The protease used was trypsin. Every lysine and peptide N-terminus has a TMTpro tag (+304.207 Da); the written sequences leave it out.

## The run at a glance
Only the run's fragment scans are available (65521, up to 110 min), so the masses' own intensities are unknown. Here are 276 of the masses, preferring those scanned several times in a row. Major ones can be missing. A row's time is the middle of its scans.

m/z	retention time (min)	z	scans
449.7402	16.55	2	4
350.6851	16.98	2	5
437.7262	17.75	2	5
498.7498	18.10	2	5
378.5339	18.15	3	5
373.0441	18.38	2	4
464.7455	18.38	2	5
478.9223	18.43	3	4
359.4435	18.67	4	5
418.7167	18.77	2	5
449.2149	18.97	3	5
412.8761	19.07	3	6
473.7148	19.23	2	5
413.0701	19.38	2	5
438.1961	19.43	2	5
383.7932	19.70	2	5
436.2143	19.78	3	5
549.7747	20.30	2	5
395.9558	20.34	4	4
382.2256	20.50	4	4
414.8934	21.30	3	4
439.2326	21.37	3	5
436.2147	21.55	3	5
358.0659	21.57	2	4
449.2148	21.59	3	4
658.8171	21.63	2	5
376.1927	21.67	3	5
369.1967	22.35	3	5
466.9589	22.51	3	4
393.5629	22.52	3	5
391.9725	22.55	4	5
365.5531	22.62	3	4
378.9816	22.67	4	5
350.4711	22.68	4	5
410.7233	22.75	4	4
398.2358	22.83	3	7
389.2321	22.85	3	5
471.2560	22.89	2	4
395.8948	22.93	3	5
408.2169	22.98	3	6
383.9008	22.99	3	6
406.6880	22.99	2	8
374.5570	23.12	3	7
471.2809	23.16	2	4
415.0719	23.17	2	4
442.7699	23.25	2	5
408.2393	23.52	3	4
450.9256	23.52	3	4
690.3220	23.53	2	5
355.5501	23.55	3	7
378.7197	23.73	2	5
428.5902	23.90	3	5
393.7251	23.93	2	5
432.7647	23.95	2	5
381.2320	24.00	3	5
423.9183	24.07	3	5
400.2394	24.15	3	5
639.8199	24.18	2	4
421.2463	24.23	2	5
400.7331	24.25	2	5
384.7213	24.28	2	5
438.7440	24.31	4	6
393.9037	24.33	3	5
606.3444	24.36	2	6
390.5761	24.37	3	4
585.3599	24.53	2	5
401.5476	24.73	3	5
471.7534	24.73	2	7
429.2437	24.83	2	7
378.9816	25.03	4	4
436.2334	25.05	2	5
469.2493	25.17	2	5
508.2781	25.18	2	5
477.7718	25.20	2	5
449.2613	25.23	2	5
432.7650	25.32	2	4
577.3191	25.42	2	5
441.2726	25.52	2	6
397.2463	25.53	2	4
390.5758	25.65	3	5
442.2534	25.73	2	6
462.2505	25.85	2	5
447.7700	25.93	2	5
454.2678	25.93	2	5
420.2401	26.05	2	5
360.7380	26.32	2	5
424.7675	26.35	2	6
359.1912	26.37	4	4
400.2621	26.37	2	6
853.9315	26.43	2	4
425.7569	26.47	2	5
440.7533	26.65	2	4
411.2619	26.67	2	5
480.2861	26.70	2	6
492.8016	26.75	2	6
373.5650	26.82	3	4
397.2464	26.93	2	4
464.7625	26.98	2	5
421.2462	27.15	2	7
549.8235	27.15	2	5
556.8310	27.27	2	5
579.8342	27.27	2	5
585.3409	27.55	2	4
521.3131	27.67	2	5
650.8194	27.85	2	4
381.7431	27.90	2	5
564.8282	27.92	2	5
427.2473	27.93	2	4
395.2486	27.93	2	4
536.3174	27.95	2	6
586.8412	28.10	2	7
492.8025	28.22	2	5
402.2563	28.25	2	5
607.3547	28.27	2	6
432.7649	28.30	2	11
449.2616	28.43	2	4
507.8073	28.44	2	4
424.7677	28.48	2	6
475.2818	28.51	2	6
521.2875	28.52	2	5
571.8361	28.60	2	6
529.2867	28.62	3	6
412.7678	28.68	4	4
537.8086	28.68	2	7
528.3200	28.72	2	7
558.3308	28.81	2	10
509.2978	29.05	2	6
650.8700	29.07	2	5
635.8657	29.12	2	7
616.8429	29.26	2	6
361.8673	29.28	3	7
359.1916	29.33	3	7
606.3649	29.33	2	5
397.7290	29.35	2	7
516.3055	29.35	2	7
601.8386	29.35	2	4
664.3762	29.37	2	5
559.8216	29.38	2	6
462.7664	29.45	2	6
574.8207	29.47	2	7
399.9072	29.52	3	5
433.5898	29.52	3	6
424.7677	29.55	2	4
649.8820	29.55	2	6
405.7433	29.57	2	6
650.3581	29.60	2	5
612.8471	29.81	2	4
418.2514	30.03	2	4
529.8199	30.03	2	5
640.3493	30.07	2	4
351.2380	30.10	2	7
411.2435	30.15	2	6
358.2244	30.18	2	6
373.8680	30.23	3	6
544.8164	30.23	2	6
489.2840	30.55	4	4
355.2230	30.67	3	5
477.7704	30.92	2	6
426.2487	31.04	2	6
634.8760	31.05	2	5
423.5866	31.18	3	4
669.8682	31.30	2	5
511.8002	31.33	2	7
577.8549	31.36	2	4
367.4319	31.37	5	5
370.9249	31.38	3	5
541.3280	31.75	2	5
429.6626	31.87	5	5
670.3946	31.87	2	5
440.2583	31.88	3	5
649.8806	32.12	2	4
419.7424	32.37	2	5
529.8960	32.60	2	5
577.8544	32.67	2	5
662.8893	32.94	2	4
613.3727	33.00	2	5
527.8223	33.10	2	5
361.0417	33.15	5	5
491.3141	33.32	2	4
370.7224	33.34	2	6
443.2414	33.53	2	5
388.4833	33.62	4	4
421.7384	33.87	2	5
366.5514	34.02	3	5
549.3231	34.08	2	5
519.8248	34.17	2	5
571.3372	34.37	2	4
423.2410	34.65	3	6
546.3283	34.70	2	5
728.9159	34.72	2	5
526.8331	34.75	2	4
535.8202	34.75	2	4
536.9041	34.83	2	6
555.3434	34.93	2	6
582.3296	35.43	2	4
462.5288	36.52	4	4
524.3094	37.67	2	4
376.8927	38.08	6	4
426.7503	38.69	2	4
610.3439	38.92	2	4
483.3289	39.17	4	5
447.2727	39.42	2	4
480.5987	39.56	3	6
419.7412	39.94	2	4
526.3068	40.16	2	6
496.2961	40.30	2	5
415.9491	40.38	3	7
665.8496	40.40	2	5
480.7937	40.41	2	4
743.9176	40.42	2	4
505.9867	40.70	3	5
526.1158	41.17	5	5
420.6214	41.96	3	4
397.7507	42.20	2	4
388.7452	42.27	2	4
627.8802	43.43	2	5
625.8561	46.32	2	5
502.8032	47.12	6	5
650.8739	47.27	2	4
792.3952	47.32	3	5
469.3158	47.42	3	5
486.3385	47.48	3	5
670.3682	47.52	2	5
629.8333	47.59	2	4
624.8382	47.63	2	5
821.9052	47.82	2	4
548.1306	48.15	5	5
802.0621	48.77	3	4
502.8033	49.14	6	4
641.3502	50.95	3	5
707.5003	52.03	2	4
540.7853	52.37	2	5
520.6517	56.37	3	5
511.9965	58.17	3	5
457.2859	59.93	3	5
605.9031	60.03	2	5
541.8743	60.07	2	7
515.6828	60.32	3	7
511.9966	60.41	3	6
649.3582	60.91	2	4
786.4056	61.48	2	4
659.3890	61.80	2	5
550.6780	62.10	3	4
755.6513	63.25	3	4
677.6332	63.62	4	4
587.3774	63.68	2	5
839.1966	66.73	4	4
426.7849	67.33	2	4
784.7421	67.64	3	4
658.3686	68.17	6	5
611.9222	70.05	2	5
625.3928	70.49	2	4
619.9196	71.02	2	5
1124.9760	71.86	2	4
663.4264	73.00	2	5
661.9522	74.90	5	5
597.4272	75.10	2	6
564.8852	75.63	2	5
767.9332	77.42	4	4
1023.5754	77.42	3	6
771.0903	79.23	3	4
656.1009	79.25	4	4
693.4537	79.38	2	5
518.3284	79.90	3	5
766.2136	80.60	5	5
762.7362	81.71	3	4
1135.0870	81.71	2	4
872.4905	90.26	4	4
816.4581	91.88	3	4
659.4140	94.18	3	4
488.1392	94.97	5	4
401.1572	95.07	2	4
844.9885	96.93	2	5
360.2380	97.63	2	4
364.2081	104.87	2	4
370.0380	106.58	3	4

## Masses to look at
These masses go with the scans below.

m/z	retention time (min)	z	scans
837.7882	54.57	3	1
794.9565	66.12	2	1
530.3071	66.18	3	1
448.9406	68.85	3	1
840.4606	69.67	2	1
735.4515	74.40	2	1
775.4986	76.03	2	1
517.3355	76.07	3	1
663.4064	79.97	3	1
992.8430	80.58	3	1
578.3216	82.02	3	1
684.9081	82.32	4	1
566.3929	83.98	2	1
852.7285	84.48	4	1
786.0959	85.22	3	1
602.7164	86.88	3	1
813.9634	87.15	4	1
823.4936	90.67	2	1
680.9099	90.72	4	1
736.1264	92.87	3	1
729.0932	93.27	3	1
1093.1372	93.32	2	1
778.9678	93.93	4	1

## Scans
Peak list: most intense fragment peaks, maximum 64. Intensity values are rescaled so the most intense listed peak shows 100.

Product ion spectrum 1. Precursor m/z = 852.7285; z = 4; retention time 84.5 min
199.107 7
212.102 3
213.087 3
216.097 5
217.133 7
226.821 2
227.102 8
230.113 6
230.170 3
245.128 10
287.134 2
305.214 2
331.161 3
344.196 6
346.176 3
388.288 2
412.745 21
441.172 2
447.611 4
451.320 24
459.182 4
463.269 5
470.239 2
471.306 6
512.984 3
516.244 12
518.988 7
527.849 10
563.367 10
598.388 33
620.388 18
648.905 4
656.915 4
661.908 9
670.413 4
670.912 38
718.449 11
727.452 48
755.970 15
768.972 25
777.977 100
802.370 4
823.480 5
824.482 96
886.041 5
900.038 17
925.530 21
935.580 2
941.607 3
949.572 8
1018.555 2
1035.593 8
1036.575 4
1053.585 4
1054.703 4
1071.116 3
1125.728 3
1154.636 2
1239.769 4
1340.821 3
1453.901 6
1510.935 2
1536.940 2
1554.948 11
Assignment: no peptide assigned

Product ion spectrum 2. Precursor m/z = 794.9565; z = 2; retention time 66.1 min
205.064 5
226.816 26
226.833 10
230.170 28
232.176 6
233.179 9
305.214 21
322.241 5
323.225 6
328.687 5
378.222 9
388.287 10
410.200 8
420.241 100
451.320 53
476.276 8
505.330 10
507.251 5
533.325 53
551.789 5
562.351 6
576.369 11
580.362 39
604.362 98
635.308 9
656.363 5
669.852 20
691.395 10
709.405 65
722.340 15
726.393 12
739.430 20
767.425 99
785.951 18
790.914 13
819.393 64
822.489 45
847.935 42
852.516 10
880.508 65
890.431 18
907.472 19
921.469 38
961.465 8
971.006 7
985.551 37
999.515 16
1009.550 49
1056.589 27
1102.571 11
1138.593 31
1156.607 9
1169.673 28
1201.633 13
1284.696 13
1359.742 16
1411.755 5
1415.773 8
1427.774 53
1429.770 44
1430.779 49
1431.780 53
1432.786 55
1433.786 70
Assignment: DLAYIEEK [very high, 99%]
Ion assignments:
b1: 420.241
b4: 767.425
b3: 604.362
b5: 880.508
y3: 709.405
b2: 533.325
y1: 451.320
b6: 1009.550
y4: 822.489
y2: 580.362
y5: 985.551
b7: 1138.593
y7: 1169.673
y6: 1056.589
intact tag: 305.214
a4: 739.430
precursor-18^2: 785.951
a3: 576.369
y3-18: 691.395
a2: 505.330
a5: 852.516
y2-18: 562.351
Probable co-eluting peptide: GNPTVEAEVHLEGGFVGM(+15.99)AAAPSGASTGSR/4 at m/z 794.89, with b2 476.276, y5 507.251, y7 635.308, y8 722.340, y9 819.393, y10 890.431, y11 961.465, b8 1102.571, b9 1201.633

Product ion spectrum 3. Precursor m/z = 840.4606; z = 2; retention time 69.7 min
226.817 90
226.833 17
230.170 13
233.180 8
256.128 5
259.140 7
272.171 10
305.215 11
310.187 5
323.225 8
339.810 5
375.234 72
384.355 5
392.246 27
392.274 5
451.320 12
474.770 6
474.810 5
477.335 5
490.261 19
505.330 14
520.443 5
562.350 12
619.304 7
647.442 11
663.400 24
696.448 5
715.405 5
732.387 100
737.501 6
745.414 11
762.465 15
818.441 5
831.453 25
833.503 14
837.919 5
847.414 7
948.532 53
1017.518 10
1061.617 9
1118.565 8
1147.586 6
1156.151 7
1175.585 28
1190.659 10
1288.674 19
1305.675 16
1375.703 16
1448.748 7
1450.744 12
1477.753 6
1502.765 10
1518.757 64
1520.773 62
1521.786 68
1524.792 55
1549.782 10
Assignment: SLGTVADIEDVTR [very high, 99%]
Ion assignments:
y6: 732.387
y3: 375.234
b7: 948.532
y11: 1175.585
b1: 392.246
precursor-18^2: 831.453
b4: 663.400
y4: 490.261
y12: 1288.674
b10: 1305.675
b5: 762.465
b2: 505.330
b6: 833.503
b3: 562.350
intact tag: 305.215
b9: 1190.659
y9: 1017.518
b8: 1061.617
y10: 1118.565
y7: 847.414
y2-17: 259.140
y5: 619.304
a2: 477.335

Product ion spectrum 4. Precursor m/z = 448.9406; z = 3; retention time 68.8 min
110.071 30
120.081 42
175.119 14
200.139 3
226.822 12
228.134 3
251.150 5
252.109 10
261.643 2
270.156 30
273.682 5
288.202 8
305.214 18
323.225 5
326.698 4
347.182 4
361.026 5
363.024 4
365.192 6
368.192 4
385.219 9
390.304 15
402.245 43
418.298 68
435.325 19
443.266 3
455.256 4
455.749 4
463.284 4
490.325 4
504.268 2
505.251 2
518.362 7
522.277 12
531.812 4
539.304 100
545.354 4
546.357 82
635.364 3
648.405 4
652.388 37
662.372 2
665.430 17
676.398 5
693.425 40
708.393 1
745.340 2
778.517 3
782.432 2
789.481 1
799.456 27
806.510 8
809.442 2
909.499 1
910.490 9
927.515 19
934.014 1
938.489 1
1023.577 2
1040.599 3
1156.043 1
Assignment: LQFLHNLR [very high, 99%]
Ion assignments:
y4: 539.304
b2: 546.357
b1: 418.298
y3: 402.245
imm(F): 120.081
b3: 693.425
y5: 652.388
y4^2: 270.156
imm(H): 110.071
y6: 799.456
y7: 927.515
intact tag: 305.214
a3: 665.430
a1: 390.304
y1: 175.119
y4-17: 522.277
int(HN): 252.109
y3-17: 385.219
y7-17: 910.490
y2: 288.202
b4: 806.510
a2: 518.362
int(LHN): 365.192
int(LH): 251.150
b3-17: 676.398
b5-18^2: 463.284
y7-17^2: 455.749
y5^2: 326.698
int(NL): 228.134
int(NL-28): 200.139
precursor-17^3: 443.266
a4: 778.517
y5-17: 635.364
y6-17: 782.432
y4-17^2: 261.643
b4-17: 789.481

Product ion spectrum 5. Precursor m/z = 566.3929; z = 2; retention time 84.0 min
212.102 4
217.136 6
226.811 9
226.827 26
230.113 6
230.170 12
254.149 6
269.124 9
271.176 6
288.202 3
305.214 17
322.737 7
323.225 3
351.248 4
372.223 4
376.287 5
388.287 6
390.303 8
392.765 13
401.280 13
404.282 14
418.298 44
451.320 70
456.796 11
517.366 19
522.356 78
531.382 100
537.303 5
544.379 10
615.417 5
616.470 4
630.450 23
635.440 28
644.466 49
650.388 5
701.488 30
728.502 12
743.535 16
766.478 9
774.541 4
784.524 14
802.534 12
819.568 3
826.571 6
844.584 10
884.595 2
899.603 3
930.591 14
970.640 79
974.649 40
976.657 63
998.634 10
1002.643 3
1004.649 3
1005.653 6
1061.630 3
Assignment: VILLTLR [high, 90%]
Ion assignments:
b3: 630.450
b2: 517.366
intact tag: 305.214
b4: 743.535
b1: 404.282
y6: 728.502
b5: 844.584
b5-18: 826.571
y2-17: 271.176
y5: 615.417
a1: 376.287
y3-17: 372.223
y2: 288.202

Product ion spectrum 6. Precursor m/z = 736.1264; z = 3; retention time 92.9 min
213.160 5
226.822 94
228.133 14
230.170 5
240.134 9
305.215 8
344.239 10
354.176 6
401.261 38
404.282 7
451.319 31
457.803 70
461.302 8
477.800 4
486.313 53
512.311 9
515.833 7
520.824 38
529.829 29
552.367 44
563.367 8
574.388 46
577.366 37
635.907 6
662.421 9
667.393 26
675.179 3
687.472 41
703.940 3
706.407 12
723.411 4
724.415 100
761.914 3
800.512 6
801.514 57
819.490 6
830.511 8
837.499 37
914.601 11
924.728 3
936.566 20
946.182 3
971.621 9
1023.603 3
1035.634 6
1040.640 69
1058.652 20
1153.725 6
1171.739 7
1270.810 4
Assignment: VGIINLGSLVVLGDTK [very high, 99%]
Ion assignments:
y4: 724.415
b8-18: 1040.640
b5: 801.514
b3: 574.388
y2: 552.367
b4: 687.472
y5: 837.499
y1: 451.319
y3: 667.393
b8: 1058.652
y6: 936.566
int(IN): 228.133
y4-18: 706.407
b6: 914.601
b7: 971.621
intact tag: 305.215
b2: 461.302
b9: 1171.739
b1: 404.282
y5-18: 819.490
y7: 1035.634
b9-18: 1153.725
int(LV): 213.160
b10: 1270.810

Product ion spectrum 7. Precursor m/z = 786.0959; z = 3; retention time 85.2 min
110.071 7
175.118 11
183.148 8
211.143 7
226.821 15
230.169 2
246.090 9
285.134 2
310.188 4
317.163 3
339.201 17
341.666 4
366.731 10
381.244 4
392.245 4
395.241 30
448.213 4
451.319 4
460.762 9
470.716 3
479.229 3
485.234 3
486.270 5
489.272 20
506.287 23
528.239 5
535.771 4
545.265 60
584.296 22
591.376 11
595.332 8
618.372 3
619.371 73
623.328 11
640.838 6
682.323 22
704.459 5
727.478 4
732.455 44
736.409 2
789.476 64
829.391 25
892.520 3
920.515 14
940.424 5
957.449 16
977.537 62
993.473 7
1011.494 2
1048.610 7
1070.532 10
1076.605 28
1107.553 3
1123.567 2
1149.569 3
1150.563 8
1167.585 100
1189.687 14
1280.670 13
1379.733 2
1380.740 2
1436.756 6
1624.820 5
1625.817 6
Assignment: SNLIGMGVLPLQFHPGTDR [very high, 99%]
Ion assignments:
y10: 1167.585
b3: 619.371
b5: 789.476
b7: 977.537
y5: 545.265
b4: 732.455
b8: 1076.605
y7: 829.391
b2: 506.287
y10^2: 584.296
y6: 682.323
int(PLQ): 339.201
y8: 957.449
b6: 920.515
b9: 1189.687
y11: 1280.670
a3: 591.376
int(PLQFH): 623.328
y1: 175.118
y9: 1070.532
int(GMG): 246.090
int(LP-28): 183.148
y10-17: 1150.563
imm(H): 110.071
a8: 1048.610
int(LP): 211.143
y15 iso1: 1625.817
y11^2: 640.838
y13: 1436.756
y8-17: 940.424
int(PLQF): 486.270
y5-17: 528.239
y15: 1624.820
a4: 704.459
y9^2: 535.771
y4: 448.213
y6^2: 341.666
b1: 392.245
y10-18: 1149.569
y8-17^2: 470.716
a6: 892.520
y8^2: 479.229
y12 iso1: 1380.740
int(FH): 285.134
y12: 1379.733

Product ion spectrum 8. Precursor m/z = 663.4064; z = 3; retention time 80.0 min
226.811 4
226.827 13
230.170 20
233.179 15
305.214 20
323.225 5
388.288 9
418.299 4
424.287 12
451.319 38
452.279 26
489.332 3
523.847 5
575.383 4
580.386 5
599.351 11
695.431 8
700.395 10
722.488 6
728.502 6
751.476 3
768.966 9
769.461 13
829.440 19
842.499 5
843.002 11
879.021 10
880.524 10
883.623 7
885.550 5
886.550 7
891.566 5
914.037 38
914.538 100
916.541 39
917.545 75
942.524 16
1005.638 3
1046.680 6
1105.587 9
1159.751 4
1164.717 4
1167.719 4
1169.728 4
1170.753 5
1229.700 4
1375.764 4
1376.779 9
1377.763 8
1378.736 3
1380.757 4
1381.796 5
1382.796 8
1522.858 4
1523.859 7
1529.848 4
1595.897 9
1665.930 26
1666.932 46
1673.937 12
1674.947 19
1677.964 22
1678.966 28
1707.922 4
Assignment: FFTELYKK [very high, 99%]
Ion assignments:
y1: 451.319
b1: 452.279
intact tag: 305.214
b4: 829.440
b5: 942.524
y7^2 iso1: 769.461
a1: 424.287
b2: 599.351
b3: 700.395
y7^2: 768.966
b6: 1105.587
y6^2: 695.431
y2: 883.623
y3: 1046.680
y3^2: 523.847
y4^2: 580.386
y4: 1159.751

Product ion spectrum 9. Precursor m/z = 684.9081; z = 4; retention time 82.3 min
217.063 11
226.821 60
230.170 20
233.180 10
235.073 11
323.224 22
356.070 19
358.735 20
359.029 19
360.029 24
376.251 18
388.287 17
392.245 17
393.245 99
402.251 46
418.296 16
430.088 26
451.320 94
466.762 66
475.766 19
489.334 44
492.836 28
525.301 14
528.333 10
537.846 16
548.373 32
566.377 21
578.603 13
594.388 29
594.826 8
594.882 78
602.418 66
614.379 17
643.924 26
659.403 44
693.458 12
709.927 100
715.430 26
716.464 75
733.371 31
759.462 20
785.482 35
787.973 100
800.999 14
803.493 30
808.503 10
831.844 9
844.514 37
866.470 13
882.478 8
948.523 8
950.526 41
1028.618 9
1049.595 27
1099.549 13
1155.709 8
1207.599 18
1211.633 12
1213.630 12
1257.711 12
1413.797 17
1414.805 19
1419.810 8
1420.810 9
Assignment: ALLNSM(+15.99)VIGVTEGFTKK [very high, 99%]
Ion assignments:
y7^2: 709.927
y9^2: 787.973
y1: 451.320
y5^2: 594.882
b4: 716.464
b3: 602.418
b2: 489.334
y6^2: 659.403
b6: 950.526
y10^2: 844.514
b5-18: 785.482
b5: 803.493
y3^2: 492.836
b7: 1049.595
y4^2: 566.377
y8^2: 759.462
b1: 376.251
int(SM(+15.99)-18): 217.063
int(SM(+15.99)): 235.073
b11 iso1: 1420.810
b9-64: 1155.709
b11: 1419.810

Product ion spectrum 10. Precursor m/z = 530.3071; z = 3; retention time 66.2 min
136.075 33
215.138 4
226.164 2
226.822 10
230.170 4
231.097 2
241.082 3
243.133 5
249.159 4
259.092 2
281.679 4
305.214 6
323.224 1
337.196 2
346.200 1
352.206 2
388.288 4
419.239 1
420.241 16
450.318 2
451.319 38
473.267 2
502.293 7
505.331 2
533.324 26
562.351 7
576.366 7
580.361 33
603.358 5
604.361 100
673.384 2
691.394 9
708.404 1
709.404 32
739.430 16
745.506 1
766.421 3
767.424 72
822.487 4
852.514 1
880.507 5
Same neutral mass as scan 2, at another charge and at about the same time. Shared peaks include that scan's b2, b3, b4, b5, y1, y2, y3 and y4.
Assignment: DLAYIEEK [very high, 99%]
Ion assignments:
b3: 604.361
b4: 767.424
y1: 451.319
imm(Y): 136.075
y2: 580.361
y3: 709.404
b2: 533.324
b1: 420.241
a4: 739.430
y3-18: 691.394
y2-18: 562.351
a3: 576.366
intact tag: 305.214
b5: 880.507
int(IE): 243.133
y4: 822.487
int(IE-28): 215.138
y2-18^2: 281.679
int(EE-18): 241.082
a2: 505.331
int(EE-28): 231.097
int(EE): 259.092
y1^2: 226.164
a5: 852.514
y3-18^2: 346.200

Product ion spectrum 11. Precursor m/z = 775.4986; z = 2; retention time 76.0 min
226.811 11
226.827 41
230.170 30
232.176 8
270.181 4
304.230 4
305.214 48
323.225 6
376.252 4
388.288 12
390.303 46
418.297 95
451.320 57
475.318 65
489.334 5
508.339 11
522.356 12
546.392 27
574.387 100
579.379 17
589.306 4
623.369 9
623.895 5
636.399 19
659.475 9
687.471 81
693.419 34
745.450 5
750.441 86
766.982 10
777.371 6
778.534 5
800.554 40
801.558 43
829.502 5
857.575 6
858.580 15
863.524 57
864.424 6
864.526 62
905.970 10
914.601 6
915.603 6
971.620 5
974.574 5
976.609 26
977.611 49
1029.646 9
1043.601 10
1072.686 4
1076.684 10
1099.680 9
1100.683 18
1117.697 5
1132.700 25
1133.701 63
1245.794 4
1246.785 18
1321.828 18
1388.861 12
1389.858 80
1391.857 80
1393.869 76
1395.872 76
Assignment: IGVILGGGGAK [very high, 99%]
Ion assignments:
b3: 574.387
b1: 418.297
y6: 750.441
b4: 687.471
b2: 475.318
y7 iso1: 864.526
y7: 863.524
y1: 451.320
intact tag: 305.214
a1: 390.303
b5: 800.554
y5: 693.419
a3: 546.392
y8: 976.609
y10: 1132.700
y4: 636.399
y3: 579.379
y2: 522.356
precursor-17^2: 766.982
b10: 1099.680
a4: 659.475
b7 iso1: 915.603
b7: 914.601
b6: 857.575
b8: 971.620
int(GVI): 270.181

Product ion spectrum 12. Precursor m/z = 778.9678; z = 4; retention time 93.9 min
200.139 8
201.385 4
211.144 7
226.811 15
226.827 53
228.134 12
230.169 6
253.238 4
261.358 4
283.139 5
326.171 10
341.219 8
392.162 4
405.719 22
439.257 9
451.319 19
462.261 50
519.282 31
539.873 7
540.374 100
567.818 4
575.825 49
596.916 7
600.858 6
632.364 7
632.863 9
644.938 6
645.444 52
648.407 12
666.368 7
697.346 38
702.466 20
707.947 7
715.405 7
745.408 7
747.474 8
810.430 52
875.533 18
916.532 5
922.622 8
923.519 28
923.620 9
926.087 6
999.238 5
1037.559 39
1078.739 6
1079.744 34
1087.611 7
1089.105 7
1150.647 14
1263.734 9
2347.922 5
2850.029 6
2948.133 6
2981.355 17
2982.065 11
Assignment: YNDLINLLFVEANPIPVKK [very high, 99%]
Ion assignments:
y4^2: 540.374
b4: 810.430
y6^2: 645.444
b6: 1037.559
b3: 697.346
y4: 1079.744
b5: 923.519
y7^2: 702.466
y1: 451.319
b7: 1150.647
int(IN): 228.134
b8: 1263.734
int(LIN): 341.219
int(IN-28): 200.139
y5^2: 596.916
int(PI): 211.144
int(ANP): 283.139

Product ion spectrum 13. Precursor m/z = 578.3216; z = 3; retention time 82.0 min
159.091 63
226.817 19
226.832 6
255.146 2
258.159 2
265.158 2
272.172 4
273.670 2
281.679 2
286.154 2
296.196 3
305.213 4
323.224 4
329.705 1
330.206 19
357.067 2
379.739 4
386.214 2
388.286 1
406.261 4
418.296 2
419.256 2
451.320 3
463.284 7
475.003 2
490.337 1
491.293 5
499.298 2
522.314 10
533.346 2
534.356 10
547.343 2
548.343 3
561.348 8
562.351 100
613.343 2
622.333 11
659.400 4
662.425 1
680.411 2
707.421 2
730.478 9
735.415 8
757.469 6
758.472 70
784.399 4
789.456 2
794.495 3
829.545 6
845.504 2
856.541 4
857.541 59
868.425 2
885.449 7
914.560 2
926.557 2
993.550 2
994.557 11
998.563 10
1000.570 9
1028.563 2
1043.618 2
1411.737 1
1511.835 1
Assignment: WMLITGNNLNPR [low, 50%]; else WMLLTGNNLNPR [low, 50%]
Ion assignments (first sequence):
imm(W): 159.091
b2: 622.333
b3: 735.415
y8: 885.449
b1: 491.293
y7: 784.399
y2: 272.172
intact tag: 305.213
y8-17: 868.425
y3: 386.214
a3: 707.421
y5: 613.343
y4: 499.298
y2-17: 255.146

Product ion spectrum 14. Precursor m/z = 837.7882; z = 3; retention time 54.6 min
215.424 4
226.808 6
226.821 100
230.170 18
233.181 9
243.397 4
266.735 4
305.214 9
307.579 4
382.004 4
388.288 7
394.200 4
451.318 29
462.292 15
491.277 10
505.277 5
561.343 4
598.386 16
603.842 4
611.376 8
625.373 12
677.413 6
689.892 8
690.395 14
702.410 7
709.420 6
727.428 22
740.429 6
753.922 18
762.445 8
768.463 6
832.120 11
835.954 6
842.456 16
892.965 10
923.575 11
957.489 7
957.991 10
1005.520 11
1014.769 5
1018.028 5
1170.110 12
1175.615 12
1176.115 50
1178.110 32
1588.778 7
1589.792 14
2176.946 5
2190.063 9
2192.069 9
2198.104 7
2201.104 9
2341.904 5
Assignment: GEKPTQEQYDEFK [very high, 99%]
Ion assignments:
y1: 451.318
y3: 727.428
b8^2: 753.922
y4: 842.456
y2: 598.386
b3^2: 462.292
b7^2 iso1: 690.395
b6^2: 625.373
y5: 1005.520
b3: 923.575
b2: 491.277
b11^2 iso1: 957.991
b10^2: 892.965
intact tag: 305.214
b7^2: 689.892
b11^2: 957.489
y10: 1588.778
y3-18: 709.420
b5^2: 561.343

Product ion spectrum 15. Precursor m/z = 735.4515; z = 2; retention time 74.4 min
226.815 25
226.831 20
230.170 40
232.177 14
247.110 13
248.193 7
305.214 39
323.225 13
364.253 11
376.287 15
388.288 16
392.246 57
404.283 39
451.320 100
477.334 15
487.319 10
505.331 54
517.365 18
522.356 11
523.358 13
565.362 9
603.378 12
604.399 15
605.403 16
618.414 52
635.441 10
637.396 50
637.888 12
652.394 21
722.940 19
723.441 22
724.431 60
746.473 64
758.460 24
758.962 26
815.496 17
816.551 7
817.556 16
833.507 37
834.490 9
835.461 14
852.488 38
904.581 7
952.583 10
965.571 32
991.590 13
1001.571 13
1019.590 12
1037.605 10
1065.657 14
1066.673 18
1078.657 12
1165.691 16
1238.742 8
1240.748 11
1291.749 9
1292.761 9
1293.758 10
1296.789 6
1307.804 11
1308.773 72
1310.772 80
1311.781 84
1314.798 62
Assignment: SILQSWK [very high, 99%]
Ion assignments:
y1: 451.320
b4: 746.473
y3: 724.431
b1: 392.246
b2: 505.331
b3: 618.414
y2: 637.396
intact tag: 305.214
y4: 852.488
b5: 833.507
y5: 965.571
b5-18: 815.496
a2: 477.334
y4-17: 835.461
b6-18: 1001.571
a6: 991.590
b6: 1019.590
y6: 1078.657
a1: 364.253
b2-18: 487.319

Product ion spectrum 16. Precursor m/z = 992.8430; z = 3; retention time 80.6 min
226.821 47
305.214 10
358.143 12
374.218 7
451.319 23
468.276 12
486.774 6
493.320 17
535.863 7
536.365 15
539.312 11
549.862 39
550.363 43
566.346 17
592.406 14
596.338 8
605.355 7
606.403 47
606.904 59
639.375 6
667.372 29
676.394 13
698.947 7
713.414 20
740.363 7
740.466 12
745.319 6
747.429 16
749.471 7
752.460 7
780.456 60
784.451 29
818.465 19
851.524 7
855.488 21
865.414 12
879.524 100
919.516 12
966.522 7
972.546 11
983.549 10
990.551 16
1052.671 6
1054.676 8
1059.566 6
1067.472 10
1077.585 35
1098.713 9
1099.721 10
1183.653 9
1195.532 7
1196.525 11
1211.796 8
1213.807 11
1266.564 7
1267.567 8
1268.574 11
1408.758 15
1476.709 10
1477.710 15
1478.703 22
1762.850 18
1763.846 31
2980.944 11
Assignment: TQAAAATASPMETEESLQAAFDK [very high, 99%]
Ion assignments:
b9: 1077.585
y4: 784.451
y1: 451.319
y5: 855.488
y3: 713.414
b6: 818.465
y2: 566.346
b8: 990.551
b5: 747.429
b4: 676.394
int(PME): 358.143
b7: 919.516
b8-18: 972.546
y6: 983.549
intact tag: 305.214
y8: 1183.653
b3: 605.355
y6-17: 966.522
b9-18: 1059.566

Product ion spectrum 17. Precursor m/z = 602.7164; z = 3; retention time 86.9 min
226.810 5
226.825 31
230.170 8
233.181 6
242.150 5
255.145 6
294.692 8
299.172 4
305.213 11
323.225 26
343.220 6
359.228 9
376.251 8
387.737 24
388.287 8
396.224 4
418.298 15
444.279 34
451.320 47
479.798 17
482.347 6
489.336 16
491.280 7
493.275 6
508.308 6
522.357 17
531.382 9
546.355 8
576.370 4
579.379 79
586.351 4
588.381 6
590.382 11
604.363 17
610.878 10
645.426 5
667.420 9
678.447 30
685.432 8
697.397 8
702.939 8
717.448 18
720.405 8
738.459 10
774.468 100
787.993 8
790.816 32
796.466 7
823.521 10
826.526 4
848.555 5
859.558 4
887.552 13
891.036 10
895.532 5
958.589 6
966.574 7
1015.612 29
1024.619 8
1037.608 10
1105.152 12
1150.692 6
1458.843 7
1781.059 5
Assignment: GEILGIAGLVGAK [very high, 99%]
Ion assignments:
b5: 774.468
y3: 579.379
y1: 451.320
y4: 678.447
b8: 1015.612
b4: 717.448
y2: 522.357
b3: 604.363
b6: 887.552
intact tag: 305.213
b2: 491.280
b7: 958.589
y6: 848.555
int(GIA): 242.150
b3-18: 586.351
a3: 576.370
a6: 859.558
int(GIAG): 299.172

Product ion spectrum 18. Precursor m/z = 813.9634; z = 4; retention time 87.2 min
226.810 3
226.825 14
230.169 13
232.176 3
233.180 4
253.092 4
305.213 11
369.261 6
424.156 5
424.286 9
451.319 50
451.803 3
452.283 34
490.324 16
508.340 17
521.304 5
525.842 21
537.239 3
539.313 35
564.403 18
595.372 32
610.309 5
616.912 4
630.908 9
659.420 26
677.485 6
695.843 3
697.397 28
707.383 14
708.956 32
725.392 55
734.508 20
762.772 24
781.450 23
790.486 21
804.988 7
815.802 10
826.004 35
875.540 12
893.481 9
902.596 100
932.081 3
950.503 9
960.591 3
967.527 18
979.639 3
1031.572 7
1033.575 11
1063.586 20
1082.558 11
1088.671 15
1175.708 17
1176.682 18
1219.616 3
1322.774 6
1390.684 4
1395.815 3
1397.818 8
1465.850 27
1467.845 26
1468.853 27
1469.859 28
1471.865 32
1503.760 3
Assignment: KLEAPLGVYAVLGNHDWWSGK [very high, 99%]
Ion assignments:
y1: 451.319
b10^2: 826.004
y3: 595.372
b8^2: 708.956
b7^2: 659.420
b16^3: 762.772
y4: 781.450
b4^2: 525.842
b9^2: 790.486
y5: 967.527
y2: 508.340
b3^2: 490.324
b11^2: 875.540
intact tag: 305.213
y6: 1082.558
y5-17: 950.503
b6^2: 630.908
b1^2: 369.261
int(GNHD): 424.156
y7^2: 610.309
y9: 1390.684
y9^2: 695.843
b13^2: 960.591
b12^2: 932.081
y7: 1219.616
b3: 979.639
y10: 1503.760

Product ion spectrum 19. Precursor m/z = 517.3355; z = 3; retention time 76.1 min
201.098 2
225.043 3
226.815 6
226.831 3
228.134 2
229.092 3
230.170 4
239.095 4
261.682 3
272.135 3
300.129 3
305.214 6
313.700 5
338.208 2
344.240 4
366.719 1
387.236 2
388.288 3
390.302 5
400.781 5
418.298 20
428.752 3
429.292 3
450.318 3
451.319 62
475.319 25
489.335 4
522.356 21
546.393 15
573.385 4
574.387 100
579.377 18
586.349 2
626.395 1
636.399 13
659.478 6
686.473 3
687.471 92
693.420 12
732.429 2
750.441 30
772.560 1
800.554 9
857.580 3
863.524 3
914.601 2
The same neutral mass as scan 11, at another charge and at about the same time. The peaks in common include scan 11's b7, y1, y2, y3, y4, y5, y6 and y7.
Assignment: IGVILGGGGAK [very high, 99%]
Ion assignments:
b3: 574.387
b4: 687.471
y1: 451.319
y6: 750.441
b2: 475.319
y2: 522.356
b1: 418.298
y3: 579.377
a3: 546.393
y4: 636.399
y5: 693.420
b5: 800.554
a4: 659.478
intact tag: 305.214
a1: 390.302
int(GGGG): 229.092
b6: 857.580
y7: 863.524
y2^2: 261.682
int(LGG): 228.134
b7: 914.601
a5: 772.560

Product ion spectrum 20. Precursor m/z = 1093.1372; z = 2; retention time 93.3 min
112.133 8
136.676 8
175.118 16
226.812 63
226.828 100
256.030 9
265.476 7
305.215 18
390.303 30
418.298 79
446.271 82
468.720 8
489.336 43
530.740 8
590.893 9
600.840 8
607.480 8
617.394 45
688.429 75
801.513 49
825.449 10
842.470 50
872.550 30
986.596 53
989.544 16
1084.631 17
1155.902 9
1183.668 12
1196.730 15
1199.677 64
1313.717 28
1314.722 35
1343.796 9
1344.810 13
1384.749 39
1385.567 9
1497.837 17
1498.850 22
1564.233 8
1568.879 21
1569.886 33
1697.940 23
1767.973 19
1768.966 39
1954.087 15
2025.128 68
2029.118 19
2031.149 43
Assignment: LAQALANPLFPALDSALR [very high, 99%]
Ion assignments:
y4: 446.271
b1: 418.298
b4: 688.429
y11: 1199.677
b7: 986.596
y8: 842.470
b5: 801.513
b3: 617.394
b2: 489.336
y13: 1384.749
y17 iso1: 1768.966
y12 iso1: 1314.722
y15 iso1: 1569.886
a1: 390.303
b6: 872.550
y12: 1313.717
y14 iso1: 1498.850
y15: 1568.879
y17: 1767.973
intact tag: 305.215
precursor-17^2: 1084.631
y14: 1497.837
y9: 989.544
y1: 175.118
b9: 1196.730
b10 iso1: 1344.810
y8-17: 825.449
b10: 1343.796

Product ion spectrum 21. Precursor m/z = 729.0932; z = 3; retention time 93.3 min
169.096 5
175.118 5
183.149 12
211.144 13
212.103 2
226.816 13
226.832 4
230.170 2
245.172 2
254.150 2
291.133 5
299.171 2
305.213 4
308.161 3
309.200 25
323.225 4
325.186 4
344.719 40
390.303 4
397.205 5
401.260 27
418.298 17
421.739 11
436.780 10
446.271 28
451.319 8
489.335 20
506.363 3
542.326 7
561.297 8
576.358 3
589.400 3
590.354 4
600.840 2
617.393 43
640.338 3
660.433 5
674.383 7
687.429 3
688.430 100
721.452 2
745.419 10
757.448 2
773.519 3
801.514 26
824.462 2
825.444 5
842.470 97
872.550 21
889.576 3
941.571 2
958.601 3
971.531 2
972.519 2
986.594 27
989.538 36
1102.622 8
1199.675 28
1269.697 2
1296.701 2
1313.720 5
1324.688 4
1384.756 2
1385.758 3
The same neutral mass as scan 20, at another charge and at about the same time. The peaks in common include that scan's b7, y1, y4, y8, y9, y11, y12 and y13.
Assignment: LAQALANPLFPALDSALR [very high, 99%]
Ion assignments:
b4: 688.430
y8: 842.470
b3: 617.393
y9: 989.538
y11: 1199.675
y4: 446.271
b7: 986.594
b5: 801.514
b6: 872.550
b2: 489.335
b1: 418.298
int(PL): 211.144
int(PL-28): 183.149
y8^2: 421.739
y7: 745.419
y10: 1102.622
y5: 561.297
y6: 674.383
y12: 1313.720
int(PA): 169.096
a4: 660.433
y1: 175.118
int(PALD): 397.205
y8-17: 825.444
int(NPL): 325.186
a1: 390.303
intact tag: 305.213
y13 iso1: 1385.758
a5: 773.519
a3: 589.400
a7: 958.601
y9-17: 972.519
y13: 1384.756
y8-18: 824.462
int(LAN): 299.171
y9-18: 971.531
int(NP): 212.103
y12-17: 1296.701

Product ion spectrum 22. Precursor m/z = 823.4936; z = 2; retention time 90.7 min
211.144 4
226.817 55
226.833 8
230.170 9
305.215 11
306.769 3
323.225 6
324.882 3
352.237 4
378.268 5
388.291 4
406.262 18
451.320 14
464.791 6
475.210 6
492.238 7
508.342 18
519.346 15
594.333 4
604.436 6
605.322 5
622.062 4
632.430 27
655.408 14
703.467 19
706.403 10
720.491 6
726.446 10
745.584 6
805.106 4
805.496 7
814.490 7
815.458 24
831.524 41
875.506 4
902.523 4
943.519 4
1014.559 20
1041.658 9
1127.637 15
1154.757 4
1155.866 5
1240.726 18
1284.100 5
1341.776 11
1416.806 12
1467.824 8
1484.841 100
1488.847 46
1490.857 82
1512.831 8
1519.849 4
Assignment: TLLAQPLLWMR [very high, 99%]
Ion assignments:
b5: 831.524
b3: 632.430
y6: 815.458
y8: 1014.559
b4: 703.467
b1: 406.262
y10: 1240.726
y9: 1127.637
b2: 519.346
intact tag: 305.215
b7: 1041.658
y3: 492.238
precursor-18^2: 814.490
y3-17: 475.210
a3: 604.436
a1: 378.268
y4: 605.322
y7: 943.519

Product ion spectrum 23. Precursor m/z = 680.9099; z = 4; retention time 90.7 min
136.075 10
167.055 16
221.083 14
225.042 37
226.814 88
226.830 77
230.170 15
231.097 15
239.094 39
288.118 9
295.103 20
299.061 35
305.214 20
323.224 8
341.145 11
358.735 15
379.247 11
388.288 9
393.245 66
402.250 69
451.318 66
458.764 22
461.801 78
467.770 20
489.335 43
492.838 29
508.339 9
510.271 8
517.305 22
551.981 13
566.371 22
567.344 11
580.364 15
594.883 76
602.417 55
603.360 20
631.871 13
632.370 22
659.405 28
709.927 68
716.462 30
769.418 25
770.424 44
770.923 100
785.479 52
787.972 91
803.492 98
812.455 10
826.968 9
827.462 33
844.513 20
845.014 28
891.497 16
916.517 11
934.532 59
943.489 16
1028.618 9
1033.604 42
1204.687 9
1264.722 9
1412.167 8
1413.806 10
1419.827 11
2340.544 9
Relative to scan 9, this peptide measures about 15.99 Da lighter. The peaks in common include scan 9's y1, y3^2, y4^2, y5^2, y6^2, y7^2, y9^2 and y10^2. Shifted by that mass: scan 9's b6 to 934.532, b7 to 1033.604.
Assignment: ALLNSMVIGVTEGFTKK [very high, 99%]
Ion assignments:
b5: 803.492
y9^2: 787.972
y5^2: 594.883
y7^2: 709.927
y1: 451.318
b6: 934.532
b3: 602.417
b5-18: 785.479
b2: 489.335
b7: 1033.604
b4: 716.462
y3^2: 492.838
y6^2: 659.405
y10^2 iso1: 845.014
y4^2: 566.371
intact tag: 305.214
y10^2: 844.513
int(TE): 231.097
b6-18: 916.517
int(TEG): 288.118

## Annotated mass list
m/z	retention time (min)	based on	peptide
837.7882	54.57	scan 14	GEKPTQEQYDEFK
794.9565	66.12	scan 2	DLAYIEEK
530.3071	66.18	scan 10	DLAYIEEK
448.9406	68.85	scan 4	LQFLHNLR
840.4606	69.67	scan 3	SLGTVADIEDVTR
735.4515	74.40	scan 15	SILQSWK
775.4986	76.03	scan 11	IGVILGGGGAK
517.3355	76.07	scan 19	IGVILGGGGAK
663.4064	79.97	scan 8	FFTELYKK
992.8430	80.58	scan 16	TQAAAATASPMETEESLQAAFDK
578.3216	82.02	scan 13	WMLITGNNLNPR (I or L uncertain)
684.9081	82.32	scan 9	ALLNSM(+15.99)VIGVTEGFTKK
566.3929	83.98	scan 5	VILLTLR
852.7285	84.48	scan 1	no label
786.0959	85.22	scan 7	SNLIGMGVLPLQFHPGTDR
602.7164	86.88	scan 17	GEILGIAGLVGAK
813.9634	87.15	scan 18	KLEAPLGVYAVLGNHDWWSGK
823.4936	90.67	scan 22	TLLAQPLLWMR
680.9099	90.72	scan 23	ALLNSMVIGVTEGFTKK
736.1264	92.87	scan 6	VGIINLGSLVVLGDTK
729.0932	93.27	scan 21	LAQALANPLFPALDSALR
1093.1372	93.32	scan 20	LAQALANPLFPALDSALR
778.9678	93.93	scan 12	YNDLINLLFVEANPIPVKK